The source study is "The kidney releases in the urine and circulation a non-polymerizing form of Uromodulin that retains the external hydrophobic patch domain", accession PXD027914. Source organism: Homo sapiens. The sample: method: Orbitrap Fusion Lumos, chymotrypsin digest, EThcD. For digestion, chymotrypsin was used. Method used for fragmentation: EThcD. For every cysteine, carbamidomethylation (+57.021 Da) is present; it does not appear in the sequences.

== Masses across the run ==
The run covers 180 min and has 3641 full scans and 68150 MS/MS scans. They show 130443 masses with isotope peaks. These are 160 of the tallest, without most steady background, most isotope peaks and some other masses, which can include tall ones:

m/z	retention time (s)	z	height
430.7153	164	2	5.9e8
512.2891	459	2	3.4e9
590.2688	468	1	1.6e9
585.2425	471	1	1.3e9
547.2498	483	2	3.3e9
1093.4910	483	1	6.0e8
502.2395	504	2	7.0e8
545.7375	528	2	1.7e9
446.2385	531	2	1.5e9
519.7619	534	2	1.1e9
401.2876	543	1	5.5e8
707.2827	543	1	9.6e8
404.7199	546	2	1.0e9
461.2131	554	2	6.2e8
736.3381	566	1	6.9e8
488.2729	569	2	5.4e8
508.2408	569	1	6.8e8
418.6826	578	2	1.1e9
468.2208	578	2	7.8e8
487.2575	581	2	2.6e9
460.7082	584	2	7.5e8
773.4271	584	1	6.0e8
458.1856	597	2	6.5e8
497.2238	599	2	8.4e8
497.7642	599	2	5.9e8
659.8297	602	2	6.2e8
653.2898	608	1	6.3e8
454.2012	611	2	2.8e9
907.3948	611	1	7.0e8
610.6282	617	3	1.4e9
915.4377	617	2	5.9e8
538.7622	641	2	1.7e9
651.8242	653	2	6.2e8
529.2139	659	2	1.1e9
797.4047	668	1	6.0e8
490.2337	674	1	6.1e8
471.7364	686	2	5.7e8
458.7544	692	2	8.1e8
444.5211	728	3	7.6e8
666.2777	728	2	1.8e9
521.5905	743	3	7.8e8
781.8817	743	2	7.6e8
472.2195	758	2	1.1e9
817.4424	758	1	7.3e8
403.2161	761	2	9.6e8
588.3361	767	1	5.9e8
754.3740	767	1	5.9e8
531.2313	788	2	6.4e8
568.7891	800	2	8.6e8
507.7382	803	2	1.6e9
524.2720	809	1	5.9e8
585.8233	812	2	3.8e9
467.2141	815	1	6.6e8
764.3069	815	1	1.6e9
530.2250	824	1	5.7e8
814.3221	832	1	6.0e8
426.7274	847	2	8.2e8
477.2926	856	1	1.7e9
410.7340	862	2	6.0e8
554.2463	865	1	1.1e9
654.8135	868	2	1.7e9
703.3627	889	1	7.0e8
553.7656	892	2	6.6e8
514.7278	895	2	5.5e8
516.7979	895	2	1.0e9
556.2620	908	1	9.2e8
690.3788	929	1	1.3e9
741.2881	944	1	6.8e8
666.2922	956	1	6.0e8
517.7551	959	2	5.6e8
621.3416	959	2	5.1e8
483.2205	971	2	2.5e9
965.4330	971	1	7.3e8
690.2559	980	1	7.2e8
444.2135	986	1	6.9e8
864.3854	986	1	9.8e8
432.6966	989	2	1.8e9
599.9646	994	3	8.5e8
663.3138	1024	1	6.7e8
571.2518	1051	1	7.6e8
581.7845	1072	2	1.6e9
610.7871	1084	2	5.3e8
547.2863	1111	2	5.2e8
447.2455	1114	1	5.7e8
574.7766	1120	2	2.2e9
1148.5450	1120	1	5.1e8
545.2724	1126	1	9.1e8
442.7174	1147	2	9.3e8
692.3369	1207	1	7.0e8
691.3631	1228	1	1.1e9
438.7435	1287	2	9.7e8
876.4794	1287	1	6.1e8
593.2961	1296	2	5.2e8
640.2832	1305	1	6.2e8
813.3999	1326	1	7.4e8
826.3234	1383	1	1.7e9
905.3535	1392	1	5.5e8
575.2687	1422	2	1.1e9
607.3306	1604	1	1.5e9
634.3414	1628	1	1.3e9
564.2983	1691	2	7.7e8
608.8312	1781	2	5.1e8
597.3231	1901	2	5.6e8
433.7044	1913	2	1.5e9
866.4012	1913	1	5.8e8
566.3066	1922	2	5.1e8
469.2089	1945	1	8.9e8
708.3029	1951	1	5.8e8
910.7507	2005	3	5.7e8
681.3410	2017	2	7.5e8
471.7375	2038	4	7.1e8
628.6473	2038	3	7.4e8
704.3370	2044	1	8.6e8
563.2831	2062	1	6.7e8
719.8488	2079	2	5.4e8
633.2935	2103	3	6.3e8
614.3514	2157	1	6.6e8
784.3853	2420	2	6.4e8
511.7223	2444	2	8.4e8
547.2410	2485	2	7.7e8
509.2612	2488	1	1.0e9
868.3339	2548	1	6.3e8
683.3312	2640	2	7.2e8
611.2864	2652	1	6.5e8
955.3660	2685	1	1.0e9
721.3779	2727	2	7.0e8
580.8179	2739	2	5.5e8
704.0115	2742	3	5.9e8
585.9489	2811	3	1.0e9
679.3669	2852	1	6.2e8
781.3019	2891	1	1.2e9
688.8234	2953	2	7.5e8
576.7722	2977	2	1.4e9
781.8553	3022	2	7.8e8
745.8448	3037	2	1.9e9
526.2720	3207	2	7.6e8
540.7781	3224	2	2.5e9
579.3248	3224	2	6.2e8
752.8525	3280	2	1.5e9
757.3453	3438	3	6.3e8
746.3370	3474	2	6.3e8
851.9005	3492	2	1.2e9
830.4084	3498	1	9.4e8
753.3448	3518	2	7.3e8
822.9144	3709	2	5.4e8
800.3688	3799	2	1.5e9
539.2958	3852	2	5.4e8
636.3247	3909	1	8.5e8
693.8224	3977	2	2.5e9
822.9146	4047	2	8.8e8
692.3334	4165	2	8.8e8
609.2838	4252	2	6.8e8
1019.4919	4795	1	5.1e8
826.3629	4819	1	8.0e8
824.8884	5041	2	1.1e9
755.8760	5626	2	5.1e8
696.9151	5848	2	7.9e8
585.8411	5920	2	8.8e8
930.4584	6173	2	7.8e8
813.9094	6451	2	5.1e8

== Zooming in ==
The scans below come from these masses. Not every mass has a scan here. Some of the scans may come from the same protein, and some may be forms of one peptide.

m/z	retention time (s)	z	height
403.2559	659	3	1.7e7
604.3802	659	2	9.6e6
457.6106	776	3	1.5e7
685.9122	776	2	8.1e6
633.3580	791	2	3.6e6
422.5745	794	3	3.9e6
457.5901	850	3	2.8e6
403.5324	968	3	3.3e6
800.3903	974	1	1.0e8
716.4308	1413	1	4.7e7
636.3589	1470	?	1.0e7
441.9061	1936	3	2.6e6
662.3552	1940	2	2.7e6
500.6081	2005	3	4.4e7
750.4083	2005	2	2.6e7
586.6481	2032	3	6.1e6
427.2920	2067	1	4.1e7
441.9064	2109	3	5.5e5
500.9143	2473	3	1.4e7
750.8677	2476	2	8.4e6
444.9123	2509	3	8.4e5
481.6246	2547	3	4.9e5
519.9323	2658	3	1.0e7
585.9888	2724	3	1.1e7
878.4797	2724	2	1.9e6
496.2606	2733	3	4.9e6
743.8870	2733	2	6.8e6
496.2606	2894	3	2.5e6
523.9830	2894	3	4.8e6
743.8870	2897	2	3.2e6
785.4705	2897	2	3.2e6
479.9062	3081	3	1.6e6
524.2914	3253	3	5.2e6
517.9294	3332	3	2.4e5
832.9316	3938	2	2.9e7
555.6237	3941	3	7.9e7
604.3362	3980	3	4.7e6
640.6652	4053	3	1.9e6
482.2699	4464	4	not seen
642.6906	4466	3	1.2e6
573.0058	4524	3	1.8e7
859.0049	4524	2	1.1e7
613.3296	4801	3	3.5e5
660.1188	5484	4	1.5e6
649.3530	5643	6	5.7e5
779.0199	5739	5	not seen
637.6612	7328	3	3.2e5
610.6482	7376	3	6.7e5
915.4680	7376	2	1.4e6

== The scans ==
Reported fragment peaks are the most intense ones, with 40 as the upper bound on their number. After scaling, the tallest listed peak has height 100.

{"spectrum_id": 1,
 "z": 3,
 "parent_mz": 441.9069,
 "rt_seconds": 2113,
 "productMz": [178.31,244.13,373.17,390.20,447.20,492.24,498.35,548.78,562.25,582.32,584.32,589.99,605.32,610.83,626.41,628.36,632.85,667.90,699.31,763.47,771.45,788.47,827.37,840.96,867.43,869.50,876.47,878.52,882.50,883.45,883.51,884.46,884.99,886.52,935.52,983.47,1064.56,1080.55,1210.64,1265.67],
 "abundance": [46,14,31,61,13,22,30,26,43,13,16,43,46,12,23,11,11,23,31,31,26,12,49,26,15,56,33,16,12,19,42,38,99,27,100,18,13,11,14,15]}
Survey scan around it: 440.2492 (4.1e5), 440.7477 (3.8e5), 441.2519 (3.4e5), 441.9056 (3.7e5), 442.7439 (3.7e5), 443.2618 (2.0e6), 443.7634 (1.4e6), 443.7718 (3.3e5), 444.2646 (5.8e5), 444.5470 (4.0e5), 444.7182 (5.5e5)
Plausible peptides:
  SGVEDGHQRIIL	0.99
Ion assignments: 498.35 z4, 626.41 z5, 763.47 z6, 935.52 z8, 1064.56 z9, 582.32 z10 2+, 610.83 z11 2+, 244.13 b3, 373.17 b4, 390.20 c4, 562.25 c6, 699.31 c7, 827.37 c8, 983.47 c9, 492.24 c9 2+, 548.78 c10 2+, 605.32 c11 2+

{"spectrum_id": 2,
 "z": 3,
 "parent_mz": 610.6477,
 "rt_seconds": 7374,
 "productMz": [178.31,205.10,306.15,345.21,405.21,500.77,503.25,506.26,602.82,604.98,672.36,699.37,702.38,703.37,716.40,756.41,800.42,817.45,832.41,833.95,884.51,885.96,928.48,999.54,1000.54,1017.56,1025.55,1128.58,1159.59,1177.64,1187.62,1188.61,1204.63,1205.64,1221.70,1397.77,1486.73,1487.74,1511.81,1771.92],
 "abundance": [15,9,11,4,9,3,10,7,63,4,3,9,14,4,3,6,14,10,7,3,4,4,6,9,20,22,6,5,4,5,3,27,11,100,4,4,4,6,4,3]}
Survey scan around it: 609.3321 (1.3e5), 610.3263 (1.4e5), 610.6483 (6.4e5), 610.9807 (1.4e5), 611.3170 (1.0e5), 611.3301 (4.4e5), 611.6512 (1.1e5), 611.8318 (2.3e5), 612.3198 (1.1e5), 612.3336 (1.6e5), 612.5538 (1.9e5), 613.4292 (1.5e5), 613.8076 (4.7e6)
Plausible peptides:
  VDLEPTVIDEIRNGPY	0.99
Ion assignments: 703.37 z6, 832.41 z7, 1159.59 z10, 1486.73 z13, 800.42 z14 2+, 345.21 c3, 672.36 c6, 884.51 c8, 999.54 c9, 1128.58 c10, 1397.77 c12, 1511.81 c13, 756.41 c13 2+, 1487.74 z13+H, 604.98 p-NH3 3+

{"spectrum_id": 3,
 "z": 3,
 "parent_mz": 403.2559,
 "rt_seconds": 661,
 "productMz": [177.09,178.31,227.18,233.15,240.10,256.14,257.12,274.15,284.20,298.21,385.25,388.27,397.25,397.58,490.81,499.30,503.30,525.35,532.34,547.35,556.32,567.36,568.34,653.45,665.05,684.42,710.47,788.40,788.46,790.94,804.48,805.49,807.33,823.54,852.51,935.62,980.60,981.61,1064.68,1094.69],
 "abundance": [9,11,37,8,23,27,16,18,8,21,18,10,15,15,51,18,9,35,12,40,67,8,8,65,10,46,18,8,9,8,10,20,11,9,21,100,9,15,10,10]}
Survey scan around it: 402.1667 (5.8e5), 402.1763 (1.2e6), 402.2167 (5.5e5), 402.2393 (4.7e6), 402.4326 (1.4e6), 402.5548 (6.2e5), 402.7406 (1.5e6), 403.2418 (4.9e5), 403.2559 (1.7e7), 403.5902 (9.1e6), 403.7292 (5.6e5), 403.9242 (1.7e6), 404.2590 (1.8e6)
Plausible peptides:
  QQKPGKAPKLL	0.99
Ion assignments: 823.54 y8, 525.35 z5, 653.45 z6, 710.47 z7, 935.62 z9, 532.34 z10 2+, 257.12 b2, 274.15 c2, 499.30 c4, 556.32 c5, 684.42 c6, 852.51 c8, 980.60 c9, 490.81 c9 2+, 547.35 c10 2+, 227.18 y2-H2O, 1064.68 z10+H, 240.10 b2-NH3, 397.25 p-H2O 3+, 397.58 p-NH3 3+

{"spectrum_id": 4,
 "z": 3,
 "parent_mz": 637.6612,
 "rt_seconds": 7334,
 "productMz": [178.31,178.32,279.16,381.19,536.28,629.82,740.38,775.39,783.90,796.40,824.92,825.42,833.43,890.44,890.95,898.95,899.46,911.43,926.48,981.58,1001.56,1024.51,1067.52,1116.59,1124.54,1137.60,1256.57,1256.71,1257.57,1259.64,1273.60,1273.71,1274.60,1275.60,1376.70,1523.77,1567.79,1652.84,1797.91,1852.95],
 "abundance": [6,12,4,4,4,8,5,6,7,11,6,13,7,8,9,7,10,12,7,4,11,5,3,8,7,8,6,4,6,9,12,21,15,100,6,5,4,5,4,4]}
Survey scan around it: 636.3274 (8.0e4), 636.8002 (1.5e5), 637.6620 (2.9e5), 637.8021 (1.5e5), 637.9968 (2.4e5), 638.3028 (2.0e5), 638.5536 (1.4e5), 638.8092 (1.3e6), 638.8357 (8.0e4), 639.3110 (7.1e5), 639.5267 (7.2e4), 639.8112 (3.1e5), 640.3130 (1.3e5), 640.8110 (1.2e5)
Plausible peptides:
  DKQFYPDLIREGSVML	0.99
Ion assignments: 775.39 z7, 1001.56 z9, 1116.59 z10, 1376.70 z12, 1523.77 z13, 824.92 b14 2+, 890.44 b15 2+, 536.28 c4, 796.40 c6, 911.43 c7, 1024.51 c8, 1137.60 c9, 740.38 c12 2+, 783.90 c13 2+, 833.43 c14 2+, 898.95 c15 2+, 825.42 y14-H2O 2+, 1652.84 z14+H, 381.19 b6-H2O 2+, 1259.64 b10-NH3, 890.95 b15 2+ M+1, 899.46 c15 2+ M+1

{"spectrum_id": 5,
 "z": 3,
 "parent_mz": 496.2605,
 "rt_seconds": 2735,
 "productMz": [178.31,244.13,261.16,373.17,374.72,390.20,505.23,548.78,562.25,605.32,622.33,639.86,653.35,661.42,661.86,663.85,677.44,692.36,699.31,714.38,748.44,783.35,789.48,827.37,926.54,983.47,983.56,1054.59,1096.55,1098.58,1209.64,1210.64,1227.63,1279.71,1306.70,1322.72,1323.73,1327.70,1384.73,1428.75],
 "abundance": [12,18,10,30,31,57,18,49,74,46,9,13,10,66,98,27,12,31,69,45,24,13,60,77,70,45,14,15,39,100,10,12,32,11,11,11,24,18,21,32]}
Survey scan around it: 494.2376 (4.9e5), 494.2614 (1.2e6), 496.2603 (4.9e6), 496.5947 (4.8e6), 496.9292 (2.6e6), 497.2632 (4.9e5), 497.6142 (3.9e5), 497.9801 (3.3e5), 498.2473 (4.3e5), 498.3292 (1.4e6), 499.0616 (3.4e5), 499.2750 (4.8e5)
Compared with scan 1, this peptide measures about 163.06 Da heavier. Recurring here: scan 1's b4, c4, c6, c7, c8, c9, c10 2+ and c11 2+. Moved by the same mass: that scan's z4 to 661.42 (z5 here), z5 to 789.48 (z6 here), z6 to 926.54 (z7 here), z8 to 1098.58 (z9 here), z9 to 1227.63 (z10 here).
Plausible peptides:
  SGVEDGHQRIILY	0.99
Ion assignments: 677.44 y5, 622.33 y10 2+, 661.42 z5, 789.48 z6, 926.54 z7, 983.56 z8, 1098.58 z9, 1227.63 z10, 663.85 z11 2+, 692.36 z12 2+, 244.13 b3, 373.17 b4, 653.35 b12 2+, 261.16 c3, 390.20 c4, 505.23 c5, 562.25 c6, 699.31 c7, 827.37 c8, 983.47 c9, 1096.55 c10, 548.78 c10 2+, 1209.64 c11, 605.32 c11 2+, 1322.72 c12, 661.86 c12 2+, 1327.70 z11+H, 1384.73 z12+H, 1210.64 c11 M+1

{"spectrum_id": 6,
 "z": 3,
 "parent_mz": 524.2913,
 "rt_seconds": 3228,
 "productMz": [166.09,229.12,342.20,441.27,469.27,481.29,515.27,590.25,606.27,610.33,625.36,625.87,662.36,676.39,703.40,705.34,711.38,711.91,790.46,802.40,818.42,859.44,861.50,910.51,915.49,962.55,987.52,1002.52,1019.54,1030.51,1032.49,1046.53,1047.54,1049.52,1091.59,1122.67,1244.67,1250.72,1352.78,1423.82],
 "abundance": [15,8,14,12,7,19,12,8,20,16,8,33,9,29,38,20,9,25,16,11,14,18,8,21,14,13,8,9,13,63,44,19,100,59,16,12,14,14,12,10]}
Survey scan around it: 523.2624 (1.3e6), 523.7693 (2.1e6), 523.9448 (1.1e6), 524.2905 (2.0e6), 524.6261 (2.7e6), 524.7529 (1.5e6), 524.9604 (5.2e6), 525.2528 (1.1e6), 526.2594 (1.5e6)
Plausible peptides:
  VLNHETAKVIQTAF	0.99
Ion assignments: 166.09 y1, 1244.67 y11, 662.36 z6, 790.46 z7, 861.50 z8, 962.55 z9, 1091.59 z10, 703.40 b13 2+, 481.29 c4, 610.33 c5, 711.38 c6, 910.51 c8, 1122.67 c10, 1250.72 c11, 625.87 c11 2+, 676.39 c12 2+, 711.91 c13 2+

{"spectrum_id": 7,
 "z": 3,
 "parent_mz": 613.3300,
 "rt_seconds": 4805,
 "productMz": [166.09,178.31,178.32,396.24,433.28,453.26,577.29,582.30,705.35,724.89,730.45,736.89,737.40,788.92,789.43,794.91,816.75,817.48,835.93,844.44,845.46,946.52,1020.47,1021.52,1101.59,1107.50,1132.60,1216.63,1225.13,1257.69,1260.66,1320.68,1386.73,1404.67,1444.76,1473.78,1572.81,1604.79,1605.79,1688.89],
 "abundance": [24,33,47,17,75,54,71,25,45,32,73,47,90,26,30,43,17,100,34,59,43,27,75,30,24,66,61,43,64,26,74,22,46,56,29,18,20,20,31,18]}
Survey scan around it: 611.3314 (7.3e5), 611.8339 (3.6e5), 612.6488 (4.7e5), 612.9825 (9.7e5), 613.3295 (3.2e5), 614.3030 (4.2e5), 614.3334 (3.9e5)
Plausible peptides:
  HLQGEREPGWIKQLF	0.99
Ion assignments: 166.09 y1, 1101.59 z9, 1257.69 z10, 1386.73 z11, 396.24 c3, 453.26 c4, 582.30 c5, 1021.52 c9, 1320.68 c11, 724.89 c12 2+, 788.92 c13 2+, 845.46 c14 2+, 1444.76 z12+H, 1572.81 z13+H, 737.40 c6-H, 789.43 c13 2+ M+1

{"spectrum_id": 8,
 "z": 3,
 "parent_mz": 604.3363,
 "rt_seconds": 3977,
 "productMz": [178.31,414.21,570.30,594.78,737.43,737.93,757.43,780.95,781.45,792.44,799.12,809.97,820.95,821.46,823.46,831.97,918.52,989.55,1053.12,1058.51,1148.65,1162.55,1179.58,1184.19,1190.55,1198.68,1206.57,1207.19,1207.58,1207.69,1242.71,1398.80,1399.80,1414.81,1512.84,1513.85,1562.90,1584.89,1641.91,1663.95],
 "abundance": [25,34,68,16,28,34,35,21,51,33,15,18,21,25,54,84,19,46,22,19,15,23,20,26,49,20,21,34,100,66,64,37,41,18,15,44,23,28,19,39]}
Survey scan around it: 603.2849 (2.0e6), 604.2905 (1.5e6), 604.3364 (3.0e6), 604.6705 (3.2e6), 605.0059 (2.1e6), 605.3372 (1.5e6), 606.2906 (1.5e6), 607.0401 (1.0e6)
Plausible peptides:
  GPGANVGRPARTLIPSTF	0.99
Ion assignments: 1414.81 y13, 918.52 z8, 989.55 z9, 1242.71 z11, 1398.80 z13, 1512.84 z14, 792.44 z15 2+, 820.95 z16 2+, 414.21 c5, 570.30 c7, 823.46 c9, 737.93 c15 2+, 781.45 c16 2+, 831.97 c17 2+, 1399.80 z13+H, 1513.85 z14+H, 1584.89 z15+H, 1641.91 z16+H, 821.46 z16 2+ M+1

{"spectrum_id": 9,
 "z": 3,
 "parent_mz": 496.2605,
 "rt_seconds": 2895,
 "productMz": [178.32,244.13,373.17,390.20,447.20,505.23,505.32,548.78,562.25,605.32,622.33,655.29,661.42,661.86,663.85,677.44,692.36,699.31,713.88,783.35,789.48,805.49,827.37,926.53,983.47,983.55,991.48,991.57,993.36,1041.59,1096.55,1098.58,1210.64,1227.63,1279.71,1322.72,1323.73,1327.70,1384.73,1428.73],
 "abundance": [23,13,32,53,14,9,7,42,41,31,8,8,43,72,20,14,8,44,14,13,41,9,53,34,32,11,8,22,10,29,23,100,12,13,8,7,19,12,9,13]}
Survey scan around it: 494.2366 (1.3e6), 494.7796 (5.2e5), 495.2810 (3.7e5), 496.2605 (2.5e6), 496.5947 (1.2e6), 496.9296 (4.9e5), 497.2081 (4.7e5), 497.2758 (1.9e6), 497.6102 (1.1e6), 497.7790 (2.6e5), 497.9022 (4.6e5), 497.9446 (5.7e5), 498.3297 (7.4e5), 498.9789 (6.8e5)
The same precursor as scan 5, but 3 min later. Shared peaks include scan 5's z5, z6, z7, z8, z9, z10, z11 2+ and z12 2+.
Plausible peptides:
  SGVEDGHQRIILY	0.99
Ion assignments: 677.44 y5, 805.49 y6, 622.33 y10 2+, 505.32 z4, 661.42 z5, 789.48 z6, 926.53 z7, 983.55 z8, 1098.58 z9, 1227.63 z10, 663.85 z11 2+, 692.36 z12 2+, 244.13 b3, 373.17 b4, 390.20 c4, 505.23 c5, 562.25 c6, 699.31 c7, 827.37 c8, 983.47 c9, 1096.55 c10, 548.78 c10 2+, 605.32 c11 2+, 1322.72 c12, 661.86 c12 2+, 1327.70 z11+H, 1384.73 z12+H

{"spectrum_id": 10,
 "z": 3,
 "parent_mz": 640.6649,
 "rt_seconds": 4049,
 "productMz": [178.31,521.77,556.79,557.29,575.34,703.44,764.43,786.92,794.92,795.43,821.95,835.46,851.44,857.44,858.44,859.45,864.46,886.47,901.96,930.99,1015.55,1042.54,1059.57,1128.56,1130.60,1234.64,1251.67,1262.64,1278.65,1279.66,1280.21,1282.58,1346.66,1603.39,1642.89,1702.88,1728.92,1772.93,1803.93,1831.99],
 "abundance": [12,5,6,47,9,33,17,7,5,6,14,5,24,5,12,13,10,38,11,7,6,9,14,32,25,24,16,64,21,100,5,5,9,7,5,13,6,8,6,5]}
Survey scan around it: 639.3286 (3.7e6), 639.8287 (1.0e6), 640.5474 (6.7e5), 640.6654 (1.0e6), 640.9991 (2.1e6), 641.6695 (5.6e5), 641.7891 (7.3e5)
Plausible peptides:
  TTEIIKCPQPKTLDEF	0.99
Ion assignments: 794.92 y13 2+, 859.45 y14 2+, 1346.66 z11, 786.92 z13 2+, 851.44 z14 2+, 901.96 z15 2+, 575.34 c5, 703.44 c6, 764.43 c13 2+, 1642.89 c14, 821.95 c14 2+, 886.47 c15 2+, 1702.88 z14+H, 1803.93 z15+H, 795.43 y13 2+ M+1

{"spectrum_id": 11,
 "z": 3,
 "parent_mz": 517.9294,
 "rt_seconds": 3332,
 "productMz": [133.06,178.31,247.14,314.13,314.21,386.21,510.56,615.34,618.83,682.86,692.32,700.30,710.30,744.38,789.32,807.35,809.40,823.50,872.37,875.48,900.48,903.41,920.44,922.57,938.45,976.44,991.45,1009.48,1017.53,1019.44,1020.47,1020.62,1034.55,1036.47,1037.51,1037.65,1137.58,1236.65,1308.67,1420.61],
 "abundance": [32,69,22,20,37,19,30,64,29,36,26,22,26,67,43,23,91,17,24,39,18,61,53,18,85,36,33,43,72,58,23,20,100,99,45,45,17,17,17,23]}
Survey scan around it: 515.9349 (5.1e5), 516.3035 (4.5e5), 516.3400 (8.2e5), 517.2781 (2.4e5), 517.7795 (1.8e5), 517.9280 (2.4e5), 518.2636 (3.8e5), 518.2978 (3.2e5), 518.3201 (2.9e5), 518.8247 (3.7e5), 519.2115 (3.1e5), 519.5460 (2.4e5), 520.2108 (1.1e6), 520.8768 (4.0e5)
Plausible peptides:
  NNFYPREAKVQW	0.99
Ion assignments: 615.34 z5, 744.38 z6, 900.48 z7, 809.40 c6, 938.45 c7, 1009.48 c8, 1137.58 c9, 1236.65 c10, 618.83 c10 2+, 682.86 c11 2+, 1308.67 z10+H, 903.41 b7-H2O

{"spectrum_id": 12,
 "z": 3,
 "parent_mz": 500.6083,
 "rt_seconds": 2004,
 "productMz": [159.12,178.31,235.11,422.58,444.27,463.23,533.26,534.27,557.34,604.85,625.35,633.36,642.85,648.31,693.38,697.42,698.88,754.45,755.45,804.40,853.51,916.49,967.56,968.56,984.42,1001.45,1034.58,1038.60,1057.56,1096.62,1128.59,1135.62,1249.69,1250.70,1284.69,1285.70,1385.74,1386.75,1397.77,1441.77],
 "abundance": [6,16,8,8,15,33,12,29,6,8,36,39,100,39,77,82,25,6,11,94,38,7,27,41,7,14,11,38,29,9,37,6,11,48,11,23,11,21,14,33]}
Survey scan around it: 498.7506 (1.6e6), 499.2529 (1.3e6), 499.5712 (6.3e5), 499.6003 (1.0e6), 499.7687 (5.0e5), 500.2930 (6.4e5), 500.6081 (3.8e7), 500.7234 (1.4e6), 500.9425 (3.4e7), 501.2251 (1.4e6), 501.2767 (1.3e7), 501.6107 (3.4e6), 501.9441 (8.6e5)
Plausible peptides:
  SFGPGANVGRPARTL	0.99
Ion assignments: 557.34 y5, 604.85 y12 2+, 633.36 y13 2+, 422.58 y13 3+, 444.27 z4, 697.42 z6, 754.45 z7, 853.51 z8, 967.56 z9, 1038.60 z10, 1249.69 z13, 625.35 z13 2+, 698.88 z14 2+, 235.11 b2, 463.23 c5, 534.27 c6, 648.31 c7, 804.40 c9, 1057.56 c11, 1128.59 c12, 1284.69 c13, 642.85 c13 2+, 1385.74 c14, 693.38 c14 2+, 755.45 z7+H, 968.56 z9+H, 1096.62 z11+H, 1250.70 z13+H, 1397.77 z14+H, 533.26 c6-H

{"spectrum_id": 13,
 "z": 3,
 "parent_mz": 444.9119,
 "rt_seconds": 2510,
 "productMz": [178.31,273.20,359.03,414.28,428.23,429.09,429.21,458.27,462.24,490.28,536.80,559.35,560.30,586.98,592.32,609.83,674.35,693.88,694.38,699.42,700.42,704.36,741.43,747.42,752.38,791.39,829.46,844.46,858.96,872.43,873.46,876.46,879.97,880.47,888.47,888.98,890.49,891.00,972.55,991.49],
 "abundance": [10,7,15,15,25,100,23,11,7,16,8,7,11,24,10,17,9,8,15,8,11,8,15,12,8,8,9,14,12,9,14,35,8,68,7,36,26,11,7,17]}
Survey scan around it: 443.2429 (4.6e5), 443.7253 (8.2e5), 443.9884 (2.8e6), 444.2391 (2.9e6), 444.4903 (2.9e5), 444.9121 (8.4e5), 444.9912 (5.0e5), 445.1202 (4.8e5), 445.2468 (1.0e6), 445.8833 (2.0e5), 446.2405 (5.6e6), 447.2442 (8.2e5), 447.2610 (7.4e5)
Plausible peptides:
  ACIKLGSEDKVL	0.99
Ion assignments: 458.27 z4, 674.35 z6, 844.46 z8, 972.55 z9, 490.28 c4, 747.42 c7, 876.46 c8, 991.49 c9, 560.30 c10 2+, 609.83 c11 2+

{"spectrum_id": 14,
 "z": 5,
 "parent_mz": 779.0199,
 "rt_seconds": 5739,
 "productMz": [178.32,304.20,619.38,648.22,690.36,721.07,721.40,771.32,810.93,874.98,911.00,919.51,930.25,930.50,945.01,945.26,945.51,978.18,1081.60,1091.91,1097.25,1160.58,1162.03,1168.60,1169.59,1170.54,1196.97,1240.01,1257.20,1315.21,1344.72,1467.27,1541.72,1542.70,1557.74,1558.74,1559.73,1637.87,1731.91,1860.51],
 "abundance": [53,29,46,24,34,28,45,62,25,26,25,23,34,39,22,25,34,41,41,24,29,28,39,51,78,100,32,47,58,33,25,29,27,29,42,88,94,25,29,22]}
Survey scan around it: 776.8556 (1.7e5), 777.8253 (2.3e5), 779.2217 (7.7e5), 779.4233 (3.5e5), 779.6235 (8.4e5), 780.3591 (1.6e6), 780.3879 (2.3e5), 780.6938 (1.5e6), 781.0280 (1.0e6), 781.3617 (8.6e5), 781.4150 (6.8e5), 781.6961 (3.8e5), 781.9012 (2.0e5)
Plausible peptides:
  TGKTITLEVEPSDTIENVKAKIQDKEGIPPDQQRL	0.90
Ion assignments: 1097.25 y29 3+, 690.36 z12 2+, 810.93 z14 2+, 874.98 z15 2+, 721.07 z19 3+, 978.18 z26 3+, 1091.91 z29 3+, 1196.97 z32 3+, 304.20 c3, 619.38 c6, 1731.91 c16, 1257.20 c23 2+, 919.51 c25 3+, 721.40 z19 3+ M+1

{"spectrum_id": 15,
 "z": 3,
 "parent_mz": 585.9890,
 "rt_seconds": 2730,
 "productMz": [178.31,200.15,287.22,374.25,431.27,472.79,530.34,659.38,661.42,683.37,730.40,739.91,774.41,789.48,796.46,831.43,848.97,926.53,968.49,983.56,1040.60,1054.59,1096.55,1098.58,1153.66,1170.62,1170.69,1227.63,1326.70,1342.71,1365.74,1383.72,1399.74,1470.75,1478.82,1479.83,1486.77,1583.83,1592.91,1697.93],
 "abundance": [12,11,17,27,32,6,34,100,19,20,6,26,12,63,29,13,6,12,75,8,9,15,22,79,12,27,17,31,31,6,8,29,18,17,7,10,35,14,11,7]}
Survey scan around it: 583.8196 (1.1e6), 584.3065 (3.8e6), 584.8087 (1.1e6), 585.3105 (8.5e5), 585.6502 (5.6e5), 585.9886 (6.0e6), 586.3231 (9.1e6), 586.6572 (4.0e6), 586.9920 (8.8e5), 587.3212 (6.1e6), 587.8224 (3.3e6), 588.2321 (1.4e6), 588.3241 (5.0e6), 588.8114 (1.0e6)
Relative to scan 5, this peptide measures about 269.19 Da heavier. The peaks in common include that scan's z5, z6, z7, z8, z9 and z10. Moved by the same mass: that scan's c3 to 530.34 (c5 here), c4 to 659.38 (c6 here), c5 to 774.41 (c7 here), c6 to 831.43 (c8 here), c7 to 968.49 (c9 here).
Plausible peptides:
  RLSGVEDGHQRIILY	0.99
Ion assignments: 1342.71 y11, 1399.74 y12, 1486.77 y13, 661.42 z5, 789.48 z6, 926.53 z7, 983.56 z8, 1098.58 z9, 1227.63 z10, 1326.70 z11, 1383.72 z12, 1470.75 z13, 1583.83 z14, 287.22 c2, 374.25 c3, 431.27 c4, 530.34 c5, 659.38 c6, 774.41 c7, 831.43 c8, 968.49 c9, 1096.55 c10, 1365.74 c12, 683.37 c12 2+, 1478.82 c13, 739.91 c13 2+, 796.46 c14 2+, 1479.83 c13 M+1

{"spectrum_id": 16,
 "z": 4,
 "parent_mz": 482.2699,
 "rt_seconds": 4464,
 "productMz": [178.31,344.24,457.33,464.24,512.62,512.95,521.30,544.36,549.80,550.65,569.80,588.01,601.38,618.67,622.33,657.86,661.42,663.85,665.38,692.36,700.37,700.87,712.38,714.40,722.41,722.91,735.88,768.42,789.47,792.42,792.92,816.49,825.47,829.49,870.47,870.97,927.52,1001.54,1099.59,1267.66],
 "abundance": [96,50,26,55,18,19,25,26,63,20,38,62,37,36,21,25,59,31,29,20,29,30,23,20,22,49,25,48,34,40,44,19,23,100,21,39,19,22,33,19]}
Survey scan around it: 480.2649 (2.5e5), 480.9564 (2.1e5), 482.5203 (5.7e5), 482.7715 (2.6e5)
Against scan 15, the neutral mass is about 170.11 Da heavier. The peaks in common include that scan's z5 and z6. Moved by the same mass: that scan's c2 to 457.33 (c4 here), c3 to 544.36 (c5 here), c4 to 601.38 (c6 here), c6 to 829.49 (c8 here), c8 to 1001.54 (c10 here).
Plausible peptides:
  GLRLSGVEDGHQRIILY	0.99
Ion assignments: 622.33 y10 2+, 700.37 y12 2+, 661.42 z5, 789.47 z6, 549.80 z9 2+, 663.85 z11 2+, 692.36 z12 2+, 735.88 z13 2+, 792.42 z14 2+, 870.47 z15 2+, 344.24 c3, 457.33 c4, 544.36 c5, 601.38 c6, 829.49 c8, 1001.54 c10, 569.80 c11 2+, 768.42 c14 2+, 512.62 c14 3+, 588.01 c16 3+, 1099.59 z9+H, 512.95 c14 3+ M+1, 700.87 y12 2+ M+1, 792.92 z14 2+ M+1, 870.97 z15 2+ M+1

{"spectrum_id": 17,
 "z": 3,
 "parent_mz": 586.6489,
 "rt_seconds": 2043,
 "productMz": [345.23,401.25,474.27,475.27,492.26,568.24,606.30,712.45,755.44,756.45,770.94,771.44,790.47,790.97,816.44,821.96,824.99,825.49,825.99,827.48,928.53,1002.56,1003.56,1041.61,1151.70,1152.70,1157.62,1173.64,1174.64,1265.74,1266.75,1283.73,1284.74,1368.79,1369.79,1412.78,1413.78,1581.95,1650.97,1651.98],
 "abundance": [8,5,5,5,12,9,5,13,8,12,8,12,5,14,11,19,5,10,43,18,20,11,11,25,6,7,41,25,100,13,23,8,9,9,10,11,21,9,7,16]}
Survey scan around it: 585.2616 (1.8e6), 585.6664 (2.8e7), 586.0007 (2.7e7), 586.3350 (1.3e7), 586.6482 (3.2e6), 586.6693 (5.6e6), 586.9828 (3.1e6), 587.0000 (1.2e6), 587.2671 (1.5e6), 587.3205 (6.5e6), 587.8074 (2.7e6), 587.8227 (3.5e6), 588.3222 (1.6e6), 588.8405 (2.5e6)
Plausible peptides:
  DDQVALLRAHAGEHLL	0.45
Ion assignments: 1003.56 y9, 821.96 y15 2+, 1284.74 z12, 756.45 z14 2+, 928.53 c8, 1283.73 y12-NH3, 755.44 y14-H2O 2+

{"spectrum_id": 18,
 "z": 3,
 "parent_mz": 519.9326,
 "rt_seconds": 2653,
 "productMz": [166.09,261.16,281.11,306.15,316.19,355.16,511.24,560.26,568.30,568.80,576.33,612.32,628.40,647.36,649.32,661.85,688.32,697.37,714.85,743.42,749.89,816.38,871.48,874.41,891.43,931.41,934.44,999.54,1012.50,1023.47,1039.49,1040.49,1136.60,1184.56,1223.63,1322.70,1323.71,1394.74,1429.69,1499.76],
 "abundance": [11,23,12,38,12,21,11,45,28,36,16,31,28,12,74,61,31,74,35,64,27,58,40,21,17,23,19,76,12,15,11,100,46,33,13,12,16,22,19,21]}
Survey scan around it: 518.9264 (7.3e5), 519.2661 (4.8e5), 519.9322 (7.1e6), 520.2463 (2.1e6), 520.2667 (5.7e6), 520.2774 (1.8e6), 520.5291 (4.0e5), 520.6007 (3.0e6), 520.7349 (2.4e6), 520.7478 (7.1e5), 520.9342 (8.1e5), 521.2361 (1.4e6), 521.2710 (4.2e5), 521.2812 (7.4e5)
Plausible peptides:
  LFPRPDQQHSVAY	0.99
Ion assignments: 649.32 y11 2+, 560.26 z5, 688.32 z6, 816.38 z7, 931.41 z8, 1184.56 z10, 714.85 z12 2+, 261.16 b2, 628.40 c5, 743.42 c6, 871.48 c7, 999.54 c8, 1136.60 c9, 568.80 c9 2+, 1223.63 c10, 612.32 c10 2+, 1322.70 c11, 661.85 c11 2+, 697.37 c12 2+, 1429.69 z12+H, 1323.71 c11 M+1

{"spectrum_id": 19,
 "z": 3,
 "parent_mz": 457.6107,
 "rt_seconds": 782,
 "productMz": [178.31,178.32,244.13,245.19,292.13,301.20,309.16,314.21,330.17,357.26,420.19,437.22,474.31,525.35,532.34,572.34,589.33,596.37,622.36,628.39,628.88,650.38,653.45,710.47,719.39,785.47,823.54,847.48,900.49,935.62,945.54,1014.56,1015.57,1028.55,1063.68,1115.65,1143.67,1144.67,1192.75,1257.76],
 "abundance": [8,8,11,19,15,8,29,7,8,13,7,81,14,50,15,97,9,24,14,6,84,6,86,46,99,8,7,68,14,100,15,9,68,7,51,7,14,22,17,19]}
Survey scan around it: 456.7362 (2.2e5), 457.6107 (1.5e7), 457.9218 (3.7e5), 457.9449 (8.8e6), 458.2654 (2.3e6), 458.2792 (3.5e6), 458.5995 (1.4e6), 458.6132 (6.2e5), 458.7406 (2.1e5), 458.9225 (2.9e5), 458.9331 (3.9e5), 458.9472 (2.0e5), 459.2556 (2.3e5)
Relative to scan 3, the neutral mass is about 163.06 Da heavier. Recurring here: scan 3's y8, z5, z6, z7, z9 and z10 2+. Shifted by that mass: that scan's b2 to 420.19 (b3 here), c2 to 437.22 (c3 here), c5 to 719.39 (c6 here), c6 to 847.48 (c7 here), c8 to 1015.57 (c9 here).
Plausible peptides:
  YQQKPGKAPKLL	0.99
Ion assignments: 245.19 y2, 823.54 y8, 357.26 z3, 525.35 z5, 653.45 z6, 710.47 z7, 935.62 z9, 1063.68 z10, 532.34 z10 2+, 596.37 z11 2+, 292.13 b2, 420.19 b3, 309.16 c2, 437.22 c3, 719.39 c6, 847.48 c7, 1015.57 c9, 1143.67 c10, 572.34 c10 2+, 628.88 c11 2+, 1192.75 z11+H, 1014.56 c9-H

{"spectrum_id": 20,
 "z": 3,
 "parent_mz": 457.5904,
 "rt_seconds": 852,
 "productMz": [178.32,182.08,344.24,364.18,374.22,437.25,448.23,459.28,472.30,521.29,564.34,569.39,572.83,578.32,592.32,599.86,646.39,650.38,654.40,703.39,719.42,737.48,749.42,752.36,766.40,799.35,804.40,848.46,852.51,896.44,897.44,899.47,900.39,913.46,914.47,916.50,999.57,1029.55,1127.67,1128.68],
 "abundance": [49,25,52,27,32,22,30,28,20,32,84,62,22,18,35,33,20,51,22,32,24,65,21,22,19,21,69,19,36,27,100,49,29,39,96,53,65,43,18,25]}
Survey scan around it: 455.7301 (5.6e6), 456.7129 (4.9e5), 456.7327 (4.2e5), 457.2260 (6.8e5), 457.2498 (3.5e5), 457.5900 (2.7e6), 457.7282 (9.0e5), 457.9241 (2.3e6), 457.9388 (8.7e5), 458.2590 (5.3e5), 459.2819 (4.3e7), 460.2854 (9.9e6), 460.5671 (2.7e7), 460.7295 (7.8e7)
Plausible peptides:
  FQQKPGQAPRTL	0.30
Ion assignments: 703.39 c6, 578.32 c10 2+

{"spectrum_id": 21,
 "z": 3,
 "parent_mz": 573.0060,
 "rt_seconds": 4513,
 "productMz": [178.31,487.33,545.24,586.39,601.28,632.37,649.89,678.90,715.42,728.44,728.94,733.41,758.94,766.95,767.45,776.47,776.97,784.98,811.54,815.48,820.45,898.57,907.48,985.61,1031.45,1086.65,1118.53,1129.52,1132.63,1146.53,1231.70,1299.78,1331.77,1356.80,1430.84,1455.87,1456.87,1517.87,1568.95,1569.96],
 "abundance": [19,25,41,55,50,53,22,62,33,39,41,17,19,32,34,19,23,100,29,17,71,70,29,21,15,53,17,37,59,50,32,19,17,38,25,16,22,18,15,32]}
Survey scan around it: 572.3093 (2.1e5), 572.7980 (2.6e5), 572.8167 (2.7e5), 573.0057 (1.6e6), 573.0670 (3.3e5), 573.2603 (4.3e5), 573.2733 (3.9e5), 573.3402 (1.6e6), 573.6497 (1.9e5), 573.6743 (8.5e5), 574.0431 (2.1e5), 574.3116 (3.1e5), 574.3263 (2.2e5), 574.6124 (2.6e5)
Plausible peptides:
  AISVVVKPSSTRGGVLF	0.99
Ion assignments: 766.95 y15 2+, 632.37 z6, 733.41 z7, 820.45 z8, 907.48 z9, 1132.63 z11, 1231.70 z12, 715.42 z14 2+, 758.94 z15 2+, 815.48 z16 2+, 776.47 b16 2+, 487.33 c5, 586.39 c6, 811.54 c8, 898.57 c9, 985.61 c10, 1086.65 c11, 1299.78 c13, 1356.80 c14, 678.90 c14 2+, 1455.87 c15, 728.44 c15 2+, 1568.95 c16, 784.98 c16 2+, 1331.77 z13+H, 1430.84 z14+H, 1517.87 z15+H, 728.94 c15 2+ M+1, 767.45 y15 2+ M+1, 776.97 b16 2+ M+1, 1456.87 c15 M+1

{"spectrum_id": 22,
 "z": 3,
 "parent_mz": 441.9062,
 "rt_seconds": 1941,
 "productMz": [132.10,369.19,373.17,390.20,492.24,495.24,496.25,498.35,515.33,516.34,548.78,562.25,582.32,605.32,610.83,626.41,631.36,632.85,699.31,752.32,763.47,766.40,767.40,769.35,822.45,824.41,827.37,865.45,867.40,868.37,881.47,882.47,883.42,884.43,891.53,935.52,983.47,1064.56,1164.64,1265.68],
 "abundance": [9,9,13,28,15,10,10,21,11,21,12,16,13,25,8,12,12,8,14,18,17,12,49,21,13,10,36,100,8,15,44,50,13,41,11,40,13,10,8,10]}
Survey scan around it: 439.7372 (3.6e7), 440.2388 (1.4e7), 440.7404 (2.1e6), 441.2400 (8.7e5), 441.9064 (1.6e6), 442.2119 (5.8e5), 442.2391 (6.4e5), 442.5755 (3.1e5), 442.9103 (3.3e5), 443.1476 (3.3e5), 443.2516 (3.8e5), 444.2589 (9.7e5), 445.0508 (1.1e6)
Same precursor as scan 1, but 3 min earlier. Recurring here: scan 1's c11 2+, z4, z5, z6, z8, z9, z10 2+ and z11 2+.
Plausible peptides:
  SGVEDGHQRIIL	0.99
Ion assignments: 132.10 y1, 498.35 z4, 626.41 z5, 763.47 z6, 935.52 z8, 1064.56 z9, 582.32 z10 2+, 610.83 z11 2+, 373.17 b4, 390.20 c4, 562.25 c6, 699.31 c7, 827.37 c8, 983.47 c9, 492.24 c9 2+, 548.78 c10 2+, 605.32 c11 2+, 1164.64 z10+H

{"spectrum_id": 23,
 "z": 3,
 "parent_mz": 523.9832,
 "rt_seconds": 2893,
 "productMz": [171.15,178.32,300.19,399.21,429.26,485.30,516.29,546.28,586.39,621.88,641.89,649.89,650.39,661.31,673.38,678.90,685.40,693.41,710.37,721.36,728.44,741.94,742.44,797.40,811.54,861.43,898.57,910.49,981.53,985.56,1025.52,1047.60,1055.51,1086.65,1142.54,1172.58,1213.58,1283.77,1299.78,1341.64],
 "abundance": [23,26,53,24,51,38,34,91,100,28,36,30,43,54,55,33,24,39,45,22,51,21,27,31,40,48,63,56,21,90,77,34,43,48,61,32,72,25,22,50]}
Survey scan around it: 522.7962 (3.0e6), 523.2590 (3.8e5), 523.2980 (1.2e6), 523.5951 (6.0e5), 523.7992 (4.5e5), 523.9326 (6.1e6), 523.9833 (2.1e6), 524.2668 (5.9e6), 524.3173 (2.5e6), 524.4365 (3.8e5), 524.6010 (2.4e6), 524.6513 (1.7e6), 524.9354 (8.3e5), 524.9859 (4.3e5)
Compared with scan 21, the neutral mass is about 147.07 Da lighter. Shared peaks include scan 21's c6, c8, c9, c11, c13, c14 2+ and c15 2+. Moved by the same mass, divided by the ion's charge: scan 21's y15 2+ to 693.41 (y14 2+ here), z6 to 485.30 (z5 here), z8 to 673.38 (z7 here), z11 to 985.56 (z10 here), z15 2+ to 685.40 (z14 2+ here).
Plausible peptides:
  AISVVVKPSSTRGGVL	0.99
Ion assignments: 649.89 y13 2+, 693.41 y14 2+, 485.30 z5, 673.38 z7, 985.56 z10, 685.40 z14 2+, 741.94 z15 2+, 586.39 c6, 811.54 c8, 898.57 c9, 1086.65 c11, 621.88 c12 2+, 1299.78 c13, 650.39 c13 2+, 678.90 c14 2+, 728.44 c15 2+, 1283.77 z13+H, 300.19 internal ISV, 742.44 z15 2+ M+1

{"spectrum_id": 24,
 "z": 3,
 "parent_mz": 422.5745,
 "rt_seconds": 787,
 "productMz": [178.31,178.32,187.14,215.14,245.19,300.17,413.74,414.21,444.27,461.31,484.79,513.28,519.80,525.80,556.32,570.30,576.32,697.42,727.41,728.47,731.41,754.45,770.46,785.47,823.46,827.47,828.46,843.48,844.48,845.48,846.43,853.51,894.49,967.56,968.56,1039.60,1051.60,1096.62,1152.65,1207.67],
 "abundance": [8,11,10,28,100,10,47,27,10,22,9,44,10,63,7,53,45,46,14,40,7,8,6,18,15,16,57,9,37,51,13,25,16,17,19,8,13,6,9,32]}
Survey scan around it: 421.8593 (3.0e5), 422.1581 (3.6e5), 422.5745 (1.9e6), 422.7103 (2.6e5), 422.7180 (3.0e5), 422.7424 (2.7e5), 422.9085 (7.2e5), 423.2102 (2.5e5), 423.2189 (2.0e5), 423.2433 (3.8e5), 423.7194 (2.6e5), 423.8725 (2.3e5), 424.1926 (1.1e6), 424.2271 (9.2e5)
Relative to scan 12, the neutral mass is about 234.10 Da lighter. The peaks in common include scan 12's z4, z6, z7, z8 and z9. Moved by the same mass: scan 12's c6 to 300.17 (c4 here), c7 to 414.21 (c5 here), c9 to 570.30 (c7 here), c11 to 823.46 (c9 here), c12 to 894.49 (c10 here).
Plausible peptides:
  GPGANVGRPARTL	0.99
Ion assignments: 770.46 y7, 556.32 y11 2+, 444.27 z4, 697.42 z6, 754.45 z7, 853.51 z8, 967.56 z9, 519.80 z10 2+, 300.17 c4, 414.21 c5, 513.28 c6, 570.30 c7, 823.46 c9, 894.49 c10, 525.80 c11 2+, 576.32 c12 2+, 215.14 y2-H2O, 968.56 z9+H, 1039.60 z10+H, 1096.62 z11+H

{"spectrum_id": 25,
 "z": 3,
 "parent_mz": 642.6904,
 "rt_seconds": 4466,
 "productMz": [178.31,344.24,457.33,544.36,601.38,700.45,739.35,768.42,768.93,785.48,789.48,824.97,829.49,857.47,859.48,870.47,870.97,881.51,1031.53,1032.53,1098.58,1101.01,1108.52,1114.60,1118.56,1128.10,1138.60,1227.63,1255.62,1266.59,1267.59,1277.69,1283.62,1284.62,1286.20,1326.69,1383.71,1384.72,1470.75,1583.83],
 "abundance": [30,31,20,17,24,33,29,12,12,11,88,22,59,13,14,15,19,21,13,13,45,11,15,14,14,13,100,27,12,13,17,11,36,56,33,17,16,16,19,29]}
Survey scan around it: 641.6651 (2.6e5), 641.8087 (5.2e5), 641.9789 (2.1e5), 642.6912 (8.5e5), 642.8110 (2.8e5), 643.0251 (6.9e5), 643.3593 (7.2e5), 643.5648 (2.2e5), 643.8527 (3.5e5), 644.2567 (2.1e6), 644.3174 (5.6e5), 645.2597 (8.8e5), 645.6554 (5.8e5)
Same neutral mass as scan 16, in a different charge state and at about the same time. Recurring here: that scan's c3, c4, c5, c6, c8, c14 2+, z6 and z15 2+.
Plausible peptides:
  GLRLSGVEDGHQRIILY	0.99
Ion assignments: 1114.60 y9, 789.48 z6, 1098.58 z9, 1227.63 z10, 1326.69 z11, 1383.71 z12, 1470.75 z13, 1583.83 z14, 870.47 z15 2+, 344.24 c3, 457.33 c4, 544.36 c5, 601.38 c6, 700.45 c7, 829.49 c8, 1138.60 c11, 768.42 c14 2+, 824.97 c15 2+, 881.51 c16 2+, 1384.72 z12+H, 768.93 c14 2+ M+1, 870.97 z15 2+ M+1

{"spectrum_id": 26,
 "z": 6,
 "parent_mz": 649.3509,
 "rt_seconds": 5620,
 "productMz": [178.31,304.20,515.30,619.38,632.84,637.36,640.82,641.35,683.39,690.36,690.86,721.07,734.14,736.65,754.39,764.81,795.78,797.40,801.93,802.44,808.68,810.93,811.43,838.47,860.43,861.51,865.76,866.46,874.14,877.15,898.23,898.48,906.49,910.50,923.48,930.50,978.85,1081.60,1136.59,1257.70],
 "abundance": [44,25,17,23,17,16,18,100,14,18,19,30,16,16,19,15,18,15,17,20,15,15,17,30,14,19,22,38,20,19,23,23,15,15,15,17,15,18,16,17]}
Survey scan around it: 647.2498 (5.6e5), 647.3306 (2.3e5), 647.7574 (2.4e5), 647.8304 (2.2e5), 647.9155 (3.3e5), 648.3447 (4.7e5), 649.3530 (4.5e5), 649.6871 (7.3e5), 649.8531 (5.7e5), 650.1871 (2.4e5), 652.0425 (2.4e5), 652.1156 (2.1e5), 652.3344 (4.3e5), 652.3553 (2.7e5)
Same neutral mass as scan 14, in a different charge state, but 2 min earlier. Recurring here: that scan's c3, c6, z12 2+, z14 2+ and z19 3+.
Plausible peptides:
  TGKTITLEVEPSDTIENVKAKIQDKEGIPPDQQRL	0.90
Ion assignments: 1136.59 z10, 632.84 z11 2+, 690.36 z12 2+, 754.39 z13 2+, 810.93 z14 2+, 910.50 z16 2+, 721.07 z19 3+, 304.20 c3, 619.38 c6, 861.51 c8, 637.36 c12 2+, 801.93 c15 2+, 866.46 c16 2+, 923.48 c17 2+, 795.78 c22 3+, 838.47 c23 3+, 690.86 z12 2+ M+1, 802.44 c15 2+ M+1, 811.43 z14 2+ M+1

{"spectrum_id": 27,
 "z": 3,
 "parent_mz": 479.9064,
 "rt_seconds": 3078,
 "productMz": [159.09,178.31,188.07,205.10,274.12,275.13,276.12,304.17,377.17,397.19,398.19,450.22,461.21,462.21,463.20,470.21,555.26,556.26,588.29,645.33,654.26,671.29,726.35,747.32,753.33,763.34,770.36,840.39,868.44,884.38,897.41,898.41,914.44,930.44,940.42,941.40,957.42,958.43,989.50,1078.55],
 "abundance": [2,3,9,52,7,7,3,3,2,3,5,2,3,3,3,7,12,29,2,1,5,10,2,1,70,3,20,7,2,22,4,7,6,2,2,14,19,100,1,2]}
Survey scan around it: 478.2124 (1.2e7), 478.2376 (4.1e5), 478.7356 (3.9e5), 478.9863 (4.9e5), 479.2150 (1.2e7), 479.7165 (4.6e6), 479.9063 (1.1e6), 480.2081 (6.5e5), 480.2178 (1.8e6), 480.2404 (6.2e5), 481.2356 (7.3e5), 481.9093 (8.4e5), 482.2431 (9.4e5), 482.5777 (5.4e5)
Plausible peptides:
  HHTGLRDPFNPF	0.90
Ion assignments: 989.50 z8, 275.13 b2, 588.29 b10 2+, 450.22 c4, 1078.55 c9, 645.33 c11 2+

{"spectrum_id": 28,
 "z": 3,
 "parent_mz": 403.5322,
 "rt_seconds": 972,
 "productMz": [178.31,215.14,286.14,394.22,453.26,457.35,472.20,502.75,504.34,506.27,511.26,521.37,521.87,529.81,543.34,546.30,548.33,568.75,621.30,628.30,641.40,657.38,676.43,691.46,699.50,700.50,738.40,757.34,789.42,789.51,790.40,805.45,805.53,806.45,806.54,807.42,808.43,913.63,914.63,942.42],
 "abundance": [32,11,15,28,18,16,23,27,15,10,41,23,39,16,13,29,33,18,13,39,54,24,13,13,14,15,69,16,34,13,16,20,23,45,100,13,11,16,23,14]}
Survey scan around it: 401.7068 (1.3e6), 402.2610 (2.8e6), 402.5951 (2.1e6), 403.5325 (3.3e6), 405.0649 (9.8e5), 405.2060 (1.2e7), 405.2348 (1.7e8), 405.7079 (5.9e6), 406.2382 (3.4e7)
Against scan 7, the neutral mass is about 629.39 Da lighter. Shared peaks include scan 7's c4. Moved by the same mass: scan 7's z9 to 472.20 (z4 here), z10 to 628.30 (z5 here), z11 to 757.34 (z6 here).
Plausible peptides:
  HLQGEREPGW	0.99
Ion assignments: 472.20 z4, 628.30 z5, 757.34 z6, 942.42 z8, 502.75 b9 2+, 453.26 c4, 738.40 c6, 511.26 c9 2+

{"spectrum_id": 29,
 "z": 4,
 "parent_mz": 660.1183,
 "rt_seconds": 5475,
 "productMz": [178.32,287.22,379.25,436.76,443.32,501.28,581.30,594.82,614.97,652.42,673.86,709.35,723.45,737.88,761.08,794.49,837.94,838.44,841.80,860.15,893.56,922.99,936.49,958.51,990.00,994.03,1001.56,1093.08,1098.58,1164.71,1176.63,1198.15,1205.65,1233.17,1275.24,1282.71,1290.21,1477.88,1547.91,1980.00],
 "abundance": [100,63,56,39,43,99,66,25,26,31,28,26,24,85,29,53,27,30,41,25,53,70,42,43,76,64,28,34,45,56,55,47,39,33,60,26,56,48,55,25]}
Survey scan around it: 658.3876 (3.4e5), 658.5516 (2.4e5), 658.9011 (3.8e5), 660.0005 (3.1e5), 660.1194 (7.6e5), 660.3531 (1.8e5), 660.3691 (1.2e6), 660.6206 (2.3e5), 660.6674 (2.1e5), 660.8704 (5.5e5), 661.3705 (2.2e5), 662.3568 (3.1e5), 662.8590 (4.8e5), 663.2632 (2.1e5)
Plausible peptides:
  RIRRGTDECAIESIAVAATPIPKL	0.99
Ion assignments: 652.42 z6, 723.45 z7, 794.49 z8, 893.56 z9, 1164.71 z12, 1477.88 z15, 1098.58 z21 2+, 1176.63 z22 2+, 1233.17 z23 2+, 761.08 b21 3+, 287.22 c2, 443.32 c3, 379.25 c6 2+, 436.76 c7 2+, 1001.56 c8, 501.28 c8 2+, 581.30 c9 2+, 737.88 c12 2+, 837.94 c14 2+, 922.99 c16 2+, 958.51 c17 2+, 994.03 c18 2+, 1093.08 c20 2+, 1198.15 c22 2+, 841.80 c23 3+, 838.44 c14 2+ M+1

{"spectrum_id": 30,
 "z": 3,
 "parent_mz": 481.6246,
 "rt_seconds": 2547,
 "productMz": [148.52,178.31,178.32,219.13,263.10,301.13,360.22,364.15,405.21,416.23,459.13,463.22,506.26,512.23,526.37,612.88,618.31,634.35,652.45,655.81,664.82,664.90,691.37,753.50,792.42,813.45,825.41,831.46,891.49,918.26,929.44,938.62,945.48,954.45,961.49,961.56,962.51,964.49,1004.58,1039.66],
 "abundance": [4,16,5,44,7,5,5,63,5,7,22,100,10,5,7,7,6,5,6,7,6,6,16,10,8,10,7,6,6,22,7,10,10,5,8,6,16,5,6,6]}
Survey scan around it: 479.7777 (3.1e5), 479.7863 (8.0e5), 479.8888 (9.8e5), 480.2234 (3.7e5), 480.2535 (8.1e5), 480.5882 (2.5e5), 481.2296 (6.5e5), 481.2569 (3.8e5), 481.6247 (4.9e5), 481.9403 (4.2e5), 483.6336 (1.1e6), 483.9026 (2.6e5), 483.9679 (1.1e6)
Plausible peptides:
  TTAGGTKGTVIKVPL	0.99
Ion assignments: 652.45 z6, 753.50 z7, 938.62 z9, 1039.66 z10, 612.88 z13 2+, 405.21 c5, 506.26 c6, 634.35 c7, 691.37 c8, 792.42 c9, 891.49 c10, 1004.58 c11, 664.90 c14 2+

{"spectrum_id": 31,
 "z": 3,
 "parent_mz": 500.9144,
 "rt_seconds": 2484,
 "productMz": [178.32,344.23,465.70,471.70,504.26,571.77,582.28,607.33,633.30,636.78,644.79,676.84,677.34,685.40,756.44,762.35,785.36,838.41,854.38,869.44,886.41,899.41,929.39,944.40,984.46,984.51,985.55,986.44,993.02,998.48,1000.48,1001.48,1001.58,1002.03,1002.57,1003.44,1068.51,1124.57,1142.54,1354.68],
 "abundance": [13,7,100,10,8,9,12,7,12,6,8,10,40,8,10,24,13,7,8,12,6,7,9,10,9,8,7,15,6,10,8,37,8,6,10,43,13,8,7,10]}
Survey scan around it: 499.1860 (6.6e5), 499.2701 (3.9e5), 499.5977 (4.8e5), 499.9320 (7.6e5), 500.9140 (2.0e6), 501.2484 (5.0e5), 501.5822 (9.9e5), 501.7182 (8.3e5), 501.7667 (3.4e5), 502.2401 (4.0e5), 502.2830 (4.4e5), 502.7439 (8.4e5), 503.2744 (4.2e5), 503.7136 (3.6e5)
Plausible peptides:
  LVNCEEHSRIPF	0.99
Ion assignments: 644.79 y10 2+, 869.44 z7, 998.48 z8, 636.78 z10 2+, 344.23 c3, 504.26 c4, 633.30 c5, 762.35 c6, 899.41 c7, 986.44 c8, 1142.54 c9, 571.77 c9 2+, 676.84 c11 2+

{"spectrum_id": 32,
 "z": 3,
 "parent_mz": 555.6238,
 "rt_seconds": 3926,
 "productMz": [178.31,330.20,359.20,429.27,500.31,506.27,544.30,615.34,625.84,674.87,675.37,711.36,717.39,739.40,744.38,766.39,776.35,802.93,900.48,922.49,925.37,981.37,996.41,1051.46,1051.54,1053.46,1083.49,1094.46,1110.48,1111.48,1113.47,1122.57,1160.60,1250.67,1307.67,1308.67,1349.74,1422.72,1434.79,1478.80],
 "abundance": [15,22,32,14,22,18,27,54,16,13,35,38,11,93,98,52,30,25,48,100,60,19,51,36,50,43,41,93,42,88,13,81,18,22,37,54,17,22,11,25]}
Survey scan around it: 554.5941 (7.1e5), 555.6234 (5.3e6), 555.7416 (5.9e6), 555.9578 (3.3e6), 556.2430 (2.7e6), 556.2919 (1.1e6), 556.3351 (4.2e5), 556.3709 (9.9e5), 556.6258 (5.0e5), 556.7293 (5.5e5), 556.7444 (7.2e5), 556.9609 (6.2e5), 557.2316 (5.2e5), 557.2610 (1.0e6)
Compared with scan 11, the neutral mass is about 113.08 Da heavier. Recurring here: scan 11's z5, z6 and z7. Shifted by that mass: that scan's c6 to 922.49 (c7 here), c7 to 1051.54 (c8 here), c8 to 1122.57 (c9 here), c9 to 1250.67 (c10 here), c10 to 1349.74 (c11 here).
Plausible peptides:
  LNNFYPREAKVQW	0.99
Ion assignments: 544.30 z4, 615.34 z5, 744.38 z6, 900.48 z7, 1160.60 z9, 1307.67 z10, 711.36 z11 2+, 359.20 c3, 506.27 c4, 766.39 c6, 922.49 c7, 1051.54 c8, 1122.57 c9, 1250.67 c10, 625.84 c10 2+, 1349.74 c11, 675.37 c11 2+, 739.40 c12 2+, 1308.67 z10+H, 1422.72 z11+H

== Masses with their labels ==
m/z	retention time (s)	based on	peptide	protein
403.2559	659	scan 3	QQKPGKAPKLL	Immunoglobulin kappa light chain (P0DOX7) (or a close relative)
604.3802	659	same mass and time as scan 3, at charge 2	QQKPGKAPKLL	Immunoglobulin kappa light chain (P0DOX7) (or a close relative)
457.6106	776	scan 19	YQQKPGKAPKLL	Immunoglobulin kappa light chain (P0DOX7) (or a close relative)
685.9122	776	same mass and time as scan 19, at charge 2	YQQKPGKAPKLL	Immunoglobulin kappa light chain (P0DOX7) (or a close relative)
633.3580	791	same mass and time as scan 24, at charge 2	GPGANVGRPARTL	COL15A1
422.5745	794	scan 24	GPGANVGRPARTL	COL15A1
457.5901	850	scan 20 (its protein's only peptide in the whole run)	FQQKPGQAPRTL (only a guess)	IGLV7-46, if the peptide is right (rests on one peptide)
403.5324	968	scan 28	HLQGEREPGW	CETP
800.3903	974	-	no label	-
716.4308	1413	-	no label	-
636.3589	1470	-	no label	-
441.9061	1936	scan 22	SGVEDGHQRIIL	COL15A1
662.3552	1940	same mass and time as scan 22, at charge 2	SGVEDGHQRIIL	COL15A1
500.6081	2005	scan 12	SFGPGANVGRPARTL	COL15A1
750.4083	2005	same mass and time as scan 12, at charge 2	SFGPGANVGRPARTL	COL15A1
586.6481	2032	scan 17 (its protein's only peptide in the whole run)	DDQVALLRAHAGEHLL (only a guess)	HNF4A (or a close relative), if the peptide is right (rests on one peptide)
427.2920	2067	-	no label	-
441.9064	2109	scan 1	SGVEDGHQRIIL	COL15A1
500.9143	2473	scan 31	LVNCEEHSRIPF	COL15A1
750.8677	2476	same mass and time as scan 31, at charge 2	LVNCEEHSRIPF	COL15A1
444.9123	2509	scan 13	ACIKLGSEDKVL	RARRES2
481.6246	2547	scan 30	TTAGGTKGTVIKVPL	MYO6
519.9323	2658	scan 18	LFPRPDQQHSVAY	CETP
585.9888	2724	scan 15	RLSGVEDGHQRIILY	COL15A1
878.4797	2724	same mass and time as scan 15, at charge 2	RLSGVEDGHQRIILY	COL15A1
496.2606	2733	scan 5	SGVEDGHQRIILY	COL15A1
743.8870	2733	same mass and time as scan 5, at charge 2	SGVEDGHQRIILY	COL15A1
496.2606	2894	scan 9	SGVEDGHQRIILY	COL15A1
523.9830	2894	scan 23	AISVVVKPSSTRGGVL	COL15A1
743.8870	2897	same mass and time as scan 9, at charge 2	SGVEDGHQRIILY	COL15A1
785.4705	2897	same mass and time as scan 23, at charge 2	AISVVVKPSSTRGGVL	COL15A1
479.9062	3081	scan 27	HHTGLRDPFNPF	CTSC
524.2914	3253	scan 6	VLNHETAKVIQTAF	CETP
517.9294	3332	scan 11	NNFYPREAKVQW	Immunoglobulin kappa light chain (P0DOX7) (or a close relative)
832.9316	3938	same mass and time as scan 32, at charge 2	LNNFYPREAKVQW	Immunoglobulin kappa light chain (P0DOX7) (or a close relative)
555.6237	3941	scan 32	LNNFYPREAKVQW	Immunoglobulin kappa light chain (P0DOX7) (or a close relative)
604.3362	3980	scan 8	GPGANVGRPARTLIPSTF	COL15A1
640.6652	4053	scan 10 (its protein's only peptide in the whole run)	TTEIIKCPQPKTLDEF	C1R (rests on one peptide)
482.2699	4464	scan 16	GLRLSGVEDGHQRIILY	COL15A1
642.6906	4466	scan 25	GLRLSGVEDGHQRIILY	COL15A1
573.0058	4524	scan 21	AISVVVKPSSTRGGVLF	COL15A1
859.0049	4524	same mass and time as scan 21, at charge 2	AISVVVKPSSTRGGVLF	COL15A1
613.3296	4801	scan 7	HLQGEREPGWIKQLF	CETP
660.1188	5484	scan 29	RIRRGTDECAIESIAVAATPIPKL	CTSC
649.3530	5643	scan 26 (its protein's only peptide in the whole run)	TGKTITLEVEPSDTIENVKAKIQDKEGIPPDQQRL	UBA52 (or a close relative) (rests on one peptide)
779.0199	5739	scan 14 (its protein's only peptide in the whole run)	TGKTITLEVEPSDTIENVKAKIQDKEGIPPDQQRL	UBA52 (or a close relative) (rests on one peptide)
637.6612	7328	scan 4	DKQFYPDLIREGSVML	SELENBP1
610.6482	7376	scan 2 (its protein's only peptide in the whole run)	VDLEPTVIDEIRNGPY	TUBA4A (rests on one peptide)
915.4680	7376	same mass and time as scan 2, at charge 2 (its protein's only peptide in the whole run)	VDLEPTVIDEIRNGPY	TUBA4A (rests on one peptide)

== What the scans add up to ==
- Scans 1, 5, 8, 9, 12, 15, 16, 21, 22, 23, 24, 25 and 31: 10 peptides of Collagen alpha-1(XV) chain (COL15A1, P39059). These scans cover residues 68-87, 92-108, 121-137 and 176-187 of its 1388 residues.
- Scans 3, 11, 19 and 32: 4 peptides of Immunoglobulin kappa light chain (P0DOX7). These scans cover residues 36-47 and 136-148 of its 214 residues. Each could also come from a close relative.
- Scans 6, 7, 18 and 28: 4 peptides of Cholesteryl ester transfer protein (CETP, P11597). These scans cover residues 39-52, 170-184 and 366-378 of its 493 residues.
- Scans 27 and 29: 2 peptides of Dipeptidyl peptidase 1 (CTSC, P53634). These scans cover residues 389-400 and 440-463 of its 463 residues.